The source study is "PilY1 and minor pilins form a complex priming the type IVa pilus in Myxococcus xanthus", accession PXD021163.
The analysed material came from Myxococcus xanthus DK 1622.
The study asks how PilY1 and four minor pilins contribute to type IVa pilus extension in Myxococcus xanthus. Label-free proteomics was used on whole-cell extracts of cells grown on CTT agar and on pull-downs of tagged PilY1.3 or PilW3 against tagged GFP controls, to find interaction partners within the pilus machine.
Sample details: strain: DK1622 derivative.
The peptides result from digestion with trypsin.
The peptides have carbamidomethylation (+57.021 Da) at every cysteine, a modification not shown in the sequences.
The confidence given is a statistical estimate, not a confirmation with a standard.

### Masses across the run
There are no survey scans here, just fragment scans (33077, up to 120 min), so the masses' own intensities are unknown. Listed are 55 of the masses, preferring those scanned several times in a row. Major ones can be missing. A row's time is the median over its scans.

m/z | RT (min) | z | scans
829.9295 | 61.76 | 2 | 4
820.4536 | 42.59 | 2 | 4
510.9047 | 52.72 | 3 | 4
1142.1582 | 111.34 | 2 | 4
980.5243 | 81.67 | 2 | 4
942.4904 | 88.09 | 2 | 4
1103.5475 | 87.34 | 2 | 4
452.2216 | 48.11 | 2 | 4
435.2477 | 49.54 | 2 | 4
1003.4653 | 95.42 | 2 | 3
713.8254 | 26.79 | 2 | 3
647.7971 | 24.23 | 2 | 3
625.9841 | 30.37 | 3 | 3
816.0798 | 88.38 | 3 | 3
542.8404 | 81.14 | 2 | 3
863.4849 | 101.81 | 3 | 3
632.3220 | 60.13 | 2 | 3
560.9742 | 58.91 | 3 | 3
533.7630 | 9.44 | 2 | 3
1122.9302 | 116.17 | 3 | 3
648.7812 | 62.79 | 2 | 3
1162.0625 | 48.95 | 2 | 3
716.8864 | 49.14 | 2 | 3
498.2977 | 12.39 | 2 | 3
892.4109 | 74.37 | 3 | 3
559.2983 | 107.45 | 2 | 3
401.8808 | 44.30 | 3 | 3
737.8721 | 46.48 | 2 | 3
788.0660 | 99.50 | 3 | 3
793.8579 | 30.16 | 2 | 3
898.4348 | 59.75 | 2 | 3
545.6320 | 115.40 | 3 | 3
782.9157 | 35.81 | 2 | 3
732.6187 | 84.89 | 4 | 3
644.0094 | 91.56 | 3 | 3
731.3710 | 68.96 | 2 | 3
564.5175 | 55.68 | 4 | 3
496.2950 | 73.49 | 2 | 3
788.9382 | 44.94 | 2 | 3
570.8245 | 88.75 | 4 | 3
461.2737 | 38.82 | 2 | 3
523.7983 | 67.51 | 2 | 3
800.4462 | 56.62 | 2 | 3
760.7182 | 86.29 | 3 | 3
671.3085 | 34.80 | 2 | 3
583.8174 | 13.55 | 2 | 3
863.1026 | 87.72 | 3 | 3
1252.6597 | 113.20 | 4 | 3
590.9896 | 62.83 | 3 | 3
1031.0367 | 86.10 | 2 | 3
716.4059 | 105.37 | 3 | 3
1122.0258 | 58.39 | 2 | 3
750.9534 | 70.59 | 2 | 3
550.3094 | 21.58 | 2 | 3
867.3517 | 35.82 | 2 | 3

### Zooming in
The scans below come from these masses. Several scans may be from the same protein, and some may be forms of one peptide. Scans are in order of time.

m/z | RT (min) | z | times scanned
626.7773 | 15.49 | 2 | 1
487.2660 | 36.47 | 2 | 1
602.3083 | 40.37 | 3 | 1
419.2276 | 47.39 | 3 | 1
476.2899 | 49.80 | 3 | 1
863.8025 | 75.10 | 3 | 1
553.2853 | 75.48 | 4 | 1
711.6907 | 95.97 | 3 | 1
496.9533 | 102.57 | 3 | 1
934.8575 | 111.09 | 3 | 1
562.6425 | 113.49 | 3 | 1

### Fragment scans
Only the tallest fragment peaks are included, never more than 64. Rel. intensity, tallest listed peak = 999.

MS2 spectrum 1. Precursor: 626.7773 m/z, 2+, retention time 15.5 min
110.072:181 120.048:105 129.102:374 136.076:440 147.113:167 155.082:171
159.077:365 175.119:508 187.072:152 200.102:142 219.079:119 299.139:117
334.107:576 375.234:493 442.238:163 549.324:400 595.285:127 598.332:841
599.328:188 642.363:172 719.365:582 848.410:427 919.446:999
Best match: DAM(+15.99)AETQDSLR
Estimated probability: 99%
Source protein: Thioester reductase (TE) domain-containing protein (MXAN_5389, Q1D1D7)
Matched peaks: 919.45 (y8), 719.37 (y6), 334.11 (b3), 175.12 (y1), 375.23 (y3), 848.41 (y7), 159.08 (a2), 187.07 (b2), 219.08 (internal-AM(+15.99))

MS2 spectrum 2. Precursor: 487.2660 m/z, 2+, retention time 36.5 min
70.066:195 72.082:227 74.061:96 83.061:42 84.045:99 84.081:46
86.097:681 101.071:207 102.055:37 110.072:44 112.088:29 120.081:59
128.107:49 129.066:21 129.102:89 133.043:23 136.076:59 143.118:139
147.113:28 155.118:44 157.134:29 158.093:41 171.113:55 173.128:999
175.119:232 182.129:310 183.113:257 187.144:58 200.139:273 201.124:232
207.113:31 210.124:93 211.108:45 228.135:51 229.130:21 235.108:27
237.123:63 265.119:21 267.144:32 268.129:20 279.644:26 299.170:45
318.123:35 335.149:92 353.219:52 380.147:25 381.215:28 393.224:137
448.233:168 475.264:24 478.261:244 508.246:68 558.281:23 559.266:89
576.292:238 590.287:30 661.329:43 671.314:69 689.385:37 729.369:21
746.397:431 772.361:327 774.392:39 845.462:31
Best match: QVGLQLCR
Estimated probability: 99%
Source protein: Isochorismatase family protein (MXAN_2947, Q1D866)
Matched peaks: 86.10 (imm(L/I)), 746.40 (y6), 200.14 (a2), 478.26 (precursor-H2O 2+), 576.29 (y4), 175.12 (y1), 72.08 (imm(V)), 101.07 (a1), 448.23 (y3), 143.12 (internal-GL-CO), 84.05 (imm(Q-NH3)), 210.12 (b2-H2O), 335.15 (y2), 559.27 (y4-NH3), 171.11 (internal-GL), 228.14 (b2), 211.11 (b2-NH3), 299.17 (internal-GLQ), 158.09 (y1-NH3), 318.12 (y2-NH3), 267.14 (b3-H2O), 845.46 (y7), 112.09 (imm(R-NH3)), 381.22 (b4-NH3), 133.04 (imm(C(cam))), 558.28 (y4-H2O), 729.37 (y6-NH3), 268.13 (b3-NH3)

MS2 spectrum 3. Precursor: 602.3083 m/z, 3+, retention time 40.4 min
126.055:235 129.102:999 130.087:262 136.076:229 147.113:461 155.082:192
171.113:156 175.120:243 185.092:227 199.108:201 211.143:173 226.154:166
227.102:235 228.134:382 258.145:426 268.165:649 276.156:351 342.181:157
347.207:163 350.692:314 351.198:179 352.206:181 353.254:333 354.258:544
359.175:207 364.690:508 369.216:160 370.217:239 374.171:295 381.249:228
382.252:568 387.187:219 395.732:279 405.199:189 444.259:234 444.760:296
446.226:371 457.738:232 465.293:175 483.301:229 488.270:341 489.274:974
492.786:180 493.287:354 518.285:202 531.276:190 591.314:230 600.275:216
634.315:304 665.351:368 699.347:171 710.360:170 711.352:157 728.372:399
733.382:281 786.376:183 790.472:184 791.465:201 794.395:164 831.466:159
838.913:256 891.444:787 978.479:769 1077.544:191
Best match: KPTYTHVSPEFLEEK
Estimated probability: 99%
Source protein: Thioester reductase (TE) domain-containing protein (MXAN_5389, Q1D1D7)
Matched peaks: 129.10 (y1-H2O), 891.44 (y7), 978.48 (y8), 364.69 (b6 2+), 147.11 (y1), 258.15 (y2-H2O), 728.37 (b6), 446.23 (y7 2+), 665.35 (y5), 276.16 (y2), 374.17 (internal-PEF), 130.09 (y1-NH3), 838.91 (y14 2+), 457.74 (b8 2+), 591.31 (b5), 136.08 (imm(Y)), 387.19 (y3-H2O), 600.28 (internal-PTYTH), 518.29 (y4), 1077.54 (y9), 405.20 (y3), 699.35 (internal-PTYTHV), 710.36 (b6-H2O), 226.15 (b2), 794.40 (y6), 711.35 (b6-NH3)

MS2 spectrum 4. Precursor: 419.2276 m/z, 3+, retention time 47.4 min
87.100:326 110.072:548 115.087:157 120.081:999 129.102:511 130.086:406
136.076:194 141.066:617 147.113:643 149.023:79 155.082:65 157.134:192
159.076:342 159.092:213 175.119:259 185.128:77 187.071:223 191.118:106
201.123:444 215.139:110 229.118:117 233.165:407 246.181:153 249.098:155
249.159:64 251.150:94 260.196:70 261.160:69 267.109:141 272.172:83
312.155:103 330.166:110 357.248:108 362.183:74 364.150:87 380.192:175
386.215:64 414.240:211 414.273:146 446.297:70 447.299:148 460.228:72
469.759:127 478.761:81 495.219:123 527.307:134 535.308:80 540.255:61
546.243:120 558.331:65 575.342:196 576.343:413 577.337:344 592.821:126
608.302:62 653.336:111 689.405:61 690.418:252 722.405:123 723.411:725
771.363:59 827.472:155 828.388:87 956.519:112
Best match: ADIEHLYGPLK
Estimated probability: 99%
Source protein: Thioester reductase (TE) domain-containing protein (MXAN_5389, Q1D1D7)
Matched peaks: 147.11 (y1), 110.07 (imm(H)), 129.10 (y1-H2O), 130.09 (y1-NH3), 577.34 (y5), 159.08 (a2), 690.42 (y6), 187.07 (b2), 414.24 (y7 2+), 136.08 (imm(Y)), 380.19 (internal-IEH), 827.47 (y7), 414.27 (y4), 469.76 (y8-H2O 2+), 592.82 (y10 2+), 495.22 (internal-DIEH), 956.52 (y8), 357.25 (y3), 478.76 (y8 2+), 535.31 (y9 2+), 362.18 (internal-IEH-H2O), 260.20 (y2)

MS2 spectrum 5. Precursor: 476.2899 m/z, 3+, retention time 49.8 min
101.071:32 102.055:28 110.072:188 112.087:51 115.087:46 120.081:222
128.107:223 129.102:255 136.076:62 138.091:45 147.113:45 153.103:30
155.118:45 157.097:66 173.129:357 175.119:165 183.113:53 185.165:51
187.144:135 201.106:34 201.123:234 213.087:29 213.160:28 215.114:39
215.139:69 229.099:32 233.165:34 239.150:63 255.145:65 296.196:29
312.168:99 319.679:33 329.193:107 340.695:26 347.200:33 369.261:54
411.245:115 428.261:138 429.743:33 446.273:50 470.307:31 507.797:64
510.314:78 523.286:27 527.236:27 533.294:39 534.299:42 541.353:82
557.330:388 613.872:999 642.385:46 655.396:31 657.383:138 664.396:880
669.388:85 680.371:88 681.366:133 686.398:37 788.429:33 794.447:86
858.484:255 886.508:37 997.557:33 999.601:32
Best match: VTIVRPGYIVGPR
Estimated probability: 99%
Source protein: Thioester reductase (TE) domain-containing protein (MXAN_5389, Q1D1D7)
Matched peaks: 613.87 (y11 2+), 664.40 (y12 2+), 557.33 (y10 2+), 173.13 (a2), 129.10 (internal-VG-CO), 858.48 (y8), 201.12 (b2), 175.12 (y1), 428.26 (y4), 187.14 (internal-TI-CO), 329.19 (y3), 312.17 (y3-NH3), 215.14 (internal-TI), 157.10 (internal-VG), 255.15 (y2-NH3), 507.80 (y9 2+), 136.08 (imm(Y)), 369.26 (internal-IVR), 183.11 (b2-H2O), 185.17 (internal-IV-CO), 112.09 (imm(R-NH3)), 886.51 (b8), 429.74 (y8 2+), 997.56 (y9-NH3), 999.60 (b9), 655.40 (y12-H2O 2+), 470.31 (internal-TIVR), 296.20 (b3-H2O), 213.16 (internal-IV)

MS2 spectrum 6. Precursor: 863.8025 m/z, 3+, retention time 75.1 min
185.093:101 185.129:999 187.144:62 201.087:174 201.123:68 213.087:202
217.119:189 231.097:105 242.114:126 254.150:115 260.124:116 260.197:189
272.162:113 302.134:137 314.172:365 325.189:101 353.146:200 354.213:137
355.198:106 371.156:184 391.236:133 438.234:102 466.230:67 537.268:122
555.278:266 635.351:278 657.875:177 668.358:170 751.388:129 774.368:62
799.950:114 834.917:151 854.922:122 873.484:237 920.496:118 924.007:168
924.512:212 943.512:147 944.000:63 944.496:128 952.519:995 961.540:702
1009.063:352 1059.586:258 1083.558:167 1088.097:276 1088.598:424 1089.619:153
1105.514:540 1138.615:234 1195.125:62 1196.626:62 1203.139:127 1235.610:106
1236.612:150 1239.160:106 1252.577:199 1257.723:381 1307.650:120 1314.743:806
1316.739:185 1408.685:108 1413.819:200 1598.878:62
Best match: LAETGTLGTFNAVGPAKPLSTTAMLK
Estimated probability: 99%
Source protein: Thioester reductase (TE) domain-containing protein (MXAN_5389, Q1D1D7)
Matched peaks: 185.13 (b2), 952.52 (y19 2+), 1314.74 (y13), 961.54 (y9), 1088.60 (y22 2+ isotope), 1257.72 (y12), 314.17 (b3), 1009.06 (y20 2+), 1088.10 (y22 2+), 555.28 (b6-H2O), 1059.59 (y21 2+), 873.48 (y17 2+), 1138.62 (y23 2+), 924.51 (y18 2+ isotope), 213.09 (internal-ET-H2O), 1413.82 (y14), 260.20 (y2), 657.88 (y13 2+), 201.09 (internal-AE), 668.36 (b7-H2O), 924.01 (y18 2+), 302.13 (internal-AET), 354.21 (internal-GPAK), 391.24 (y3), 944.50 (y19-NH3 2+ isotope), 1203.14 (y24 2+), 242.11 (internal-TGT-H2O), 260.12 (internal-TGT), 254.15 (internal-VGP), 799.95 (y16 2+), 272.16 (internal-GTL), 231.10 (internal-ET), 325.19 (internal-AVGP), 201.12 (internal-LS), 944.00 (y19-NH3 2+), 1598.88 (y16)

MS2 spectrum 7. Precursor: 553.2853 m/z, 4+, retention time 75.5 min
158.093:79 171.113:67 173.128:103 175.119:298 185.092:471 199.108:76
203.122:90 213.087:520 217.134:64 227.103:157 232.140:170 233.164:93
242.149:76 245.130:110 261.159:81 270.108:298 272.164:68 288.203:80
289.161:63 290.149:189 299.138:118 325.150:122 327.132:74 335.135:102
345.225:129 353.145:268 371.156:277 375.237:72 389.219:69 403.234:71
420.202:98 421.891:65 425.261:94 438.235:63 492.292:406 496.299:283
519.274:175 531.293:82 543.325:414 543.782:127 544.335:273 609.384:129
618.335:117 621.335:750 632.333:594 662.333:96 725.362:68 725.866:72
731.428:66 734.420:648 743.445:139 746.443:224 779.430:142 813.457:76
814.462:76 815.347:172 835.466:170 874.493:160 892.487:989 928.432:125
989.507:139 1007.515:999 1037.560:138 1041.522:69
Best match: AAFLQMVADPEYQHIAHLR
Estimated probability: 99%
Source protein: DUF1330 domain-containing protein (MXAN_3567, Q1D6G6)
Matched peaks: 632.33 (y10 2+), 175.12 (y1), 496.30 (y4), 746.44 (y6), 290.15 (b3), 874.49 (y7), 1037.56 (y8), 609.38 (y5), 662.33 (b6), 425.26 (y3), 531.29 (b5), 288.20 (y2), 158.09 (y1-NH3), 725.87 (y12 2+ isotope), 403.23 (b4), 389.22 (internal-FLQ), 725.36 (y12 2+), 421.89 (y10 3+)
Apparently also in the isolation window: VKGNPGFLVSIPASLR (3+, m/z 552.33): 375.24 (y3), 543.33 (y5), 743.45 (y7), 813.46 (b8)

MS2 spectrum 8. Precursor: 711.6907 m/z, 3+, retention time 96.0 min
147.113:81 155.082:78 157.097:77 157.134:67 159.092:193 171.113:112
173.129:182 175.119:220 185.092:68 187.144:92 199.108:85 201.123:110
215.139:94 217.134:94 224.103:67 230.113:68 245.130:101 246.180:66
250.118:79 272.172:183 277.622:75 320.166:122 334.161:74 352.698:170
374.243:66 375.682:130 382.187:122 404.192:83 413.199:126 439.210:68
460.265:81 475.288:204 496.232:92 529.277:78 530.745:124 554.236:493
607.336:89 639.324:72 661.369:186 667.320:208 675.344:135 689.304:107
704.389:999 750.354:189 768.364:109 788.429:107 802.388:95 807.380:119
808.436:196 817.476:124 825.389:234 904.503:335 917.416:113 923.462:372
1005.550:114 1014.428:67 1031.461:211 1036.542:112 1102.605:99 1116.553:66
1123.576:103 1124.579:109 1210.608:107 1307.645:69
Best match: KWDVCIDNPTSLPFWVR
Estimated probability: 99%
Source protein: Thioester reductase (TE) domain-containing protein (MXAN_5389, Q1D1D7)
Matched peaks: 704.39 (y5), 904.50 (y7), 175.12 (y1), 1031.46 (b8), 159.09 (imm(W)), 352.70 (y5 2+), 817.48 (y6), 1005.55 (y8), 917.42 (b7), 689.30 (b5), 1102.61 (y9), 802.39 (b6), 607.34 (y4), 460.27 (y3), 529.28 (b4), 1014.43 (b8-NH3)

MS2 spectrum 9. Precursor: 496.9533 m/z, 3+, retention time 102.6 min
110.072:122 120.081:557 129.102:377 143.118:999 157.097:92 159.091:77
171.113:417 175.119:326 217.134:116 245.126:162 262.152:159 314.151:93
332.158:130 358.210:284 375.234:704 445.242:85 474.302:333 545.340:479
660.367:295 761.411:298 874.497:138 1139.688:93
Best match: GLSPFLLTDAVLSR
Estimated probability: 99%
Source protein: Isochorismatase family protein (MXAN_2947, Q1D866)
Matched peaks: 143.12 (a2), 375.23 (y3), 120.08 (imm(F)), 545.34 (y5), 171.11 (b2), 474.30 (y4), 175.12 (y1), 761.41 (y7), 660.37 (y6), 358.21 (y3-NH3), 245.13 (y2-NH3), 262.15 (y2), 874.50 (y8), 332.16 (internal-SPF), 314.15 (internal-SPF-H2O), 445.24 (internal-LSPF)

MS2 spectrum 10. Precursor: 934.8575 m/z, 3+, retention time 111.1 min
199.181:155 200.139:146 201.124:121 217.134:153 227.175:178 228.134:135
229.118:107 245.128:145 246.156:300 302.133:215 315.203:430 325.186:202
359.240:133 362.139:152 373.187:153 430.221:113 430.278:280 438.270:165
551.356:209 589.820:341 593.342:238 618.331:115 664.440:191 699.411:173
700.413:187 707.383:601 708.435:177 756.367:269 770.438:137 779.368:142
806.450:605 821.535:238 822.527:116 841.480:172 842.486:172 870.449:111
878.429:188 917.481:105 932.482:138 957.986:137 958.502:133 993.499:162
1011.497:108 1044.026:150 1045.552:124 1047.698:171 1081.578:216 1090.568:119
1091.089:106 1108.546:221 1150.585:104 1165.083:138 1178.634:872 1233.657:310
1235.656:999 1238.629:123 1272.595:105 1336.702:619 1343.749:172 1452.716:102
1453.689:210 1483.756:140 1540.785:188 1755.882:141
Best match: AAKPLNILILGGTGFTGPFQVNYALAR
Estimated probability: 99%
Source protein: Thioester reductase (TE) domain-containing protein (MXAN_5389, Q1D1D7)
Matched peaks: 1235.66 (y11), 1178.63 (y10), 1336.70 (y12), 806.45 (y7), 707.38 (y6), 589.82 (y10 2+), 246.16 (y2), 430.28 (y4), 593.34 (y5), 1081.58 (y9), 551.36 (internal-PLNIL), 325.19 (internal-PLN), 664.44 (internal-PLNILI), 1540.79 (y14), 227.18 (internal-IL), 708.44 (b7), 1047.70 (b10), 438.27 (internal-PLNI), 199.18 (internal-IL-CO), 373.19 (internal-PFQ), 217.13 (internal-PF-CO), 200.14 (internal-AK), 245.13 (internal-PF), 1755.88 (y17), 228.13 (internal-LN), 359.24 (y3), 618.33 (y11 2+), 917.48 (y8-NH3)

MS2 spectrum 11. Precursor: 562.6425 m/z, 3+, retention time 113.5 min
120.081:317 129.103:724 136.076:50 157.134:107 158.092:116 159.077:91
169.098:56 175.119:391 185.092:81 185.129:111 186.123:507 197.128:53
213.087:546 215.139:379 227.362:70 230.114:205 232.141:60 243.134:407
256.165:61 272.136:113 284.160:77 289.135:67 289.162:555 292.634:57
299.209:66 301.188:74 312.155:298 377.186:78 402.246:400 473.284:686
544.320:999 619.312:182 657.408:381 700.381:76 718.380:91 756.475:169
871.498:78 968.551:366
Best match: LEFSAAVPDVLAALGGR
Estimated probability: 90%
Source protein: Isochorismatase family protein (MXAN_2947, Q1D866)
Matched peaks: 544.32 (y6), 473.28 (y5), 289.16 (y3), 213.09 (internal-PD), 243.13 (b2), 402.25 (y4), 175.12 (y1), 657.41 (y7), 215.14 (a2), 968.55 (y10), 120.08 (imm(F)), 312.16 (internal-VPD), 230.11 (internal-SAA), 619.31 (b6), 756.48 (y8), 158.09 (y1-NH3), 272.14 (y3-NH3), 185.13 (internal-LA), 157.13 (internal-LA-CO), 159.08 (internal-SA), 718.38 (b7), 185.09 (internal-PD-CO), 871.50 (y9), 256.17 (internal-LAA), 232.14 (y2), 197.13 (internal-VP)

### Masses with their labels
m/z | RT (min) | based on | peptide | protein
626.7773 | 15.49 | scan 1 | DAM(+15.99)AETQDSLR | Thioester reductase (TE) domain-containing protein (Q1D1D7)
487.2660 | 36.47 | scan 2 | QVGLQLCR | Isochorismatase family protein (Q1D866)
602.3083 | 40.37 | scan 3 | KPTYTHVSPEFLEEK | Thioester reductase (TE) domain-containing protein (Q1D1D7)
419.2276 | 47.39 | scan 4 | ADIEHLYGPLK | Thioester reductase (TE) domain-containing protein (Q1D1D7)
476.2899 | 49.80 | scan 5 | VTIVRPGYIVGPR | Thioester reductase (TE) domain-containing protein (Q1D1D7)
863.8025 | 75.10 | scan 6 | LAETGTLGTFNAVGPAKPLSTTAMLK | Thioester reductase (TE) domain-containing protein (Q1D1D7)
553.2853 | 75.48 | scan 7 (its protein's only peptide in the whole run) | AAFLQMVADPEYQHIAHLR | DUF1330 domain-containing protein (Q1D6G6) (rests on one peptide)
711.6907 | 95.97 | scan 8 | KWDVCIDNPTSLPFWVR | Thioester reductase (TE) domain-containing protein (Q1D1D7)
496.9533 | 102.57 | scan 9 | GLSPFLLTDAVLSR | Isochorismatase family protein (Q1D866)
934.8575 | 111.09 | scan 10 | AAKPLNILILGGTGFTGPFQVNYALAR | Thioester reductase (TE) domain-containing protein (Q1D1D7)
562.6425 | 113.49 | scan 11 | LEFSAAVPDVLAALGGR | Isochorismatase family protein (Q1D866)

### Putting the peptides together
- Scans 1, 3, 4, 5, 6, 8 and 10: 7 peptides of Thioester reductase (TE) domain-containing protein (MXAN_5389, Q1D1D7). These scans cover residues 34-60, 100-116, 159-180, 195-207, 251-276 and 285-299 of its 377 residues.
- Scans 2, 9 and 11: 3 peptides of Isochorismatase family protein (MXAN_2947, Q1D866). These scans cover residues 83-99, 124-137 and 143-150 of its 183 residues.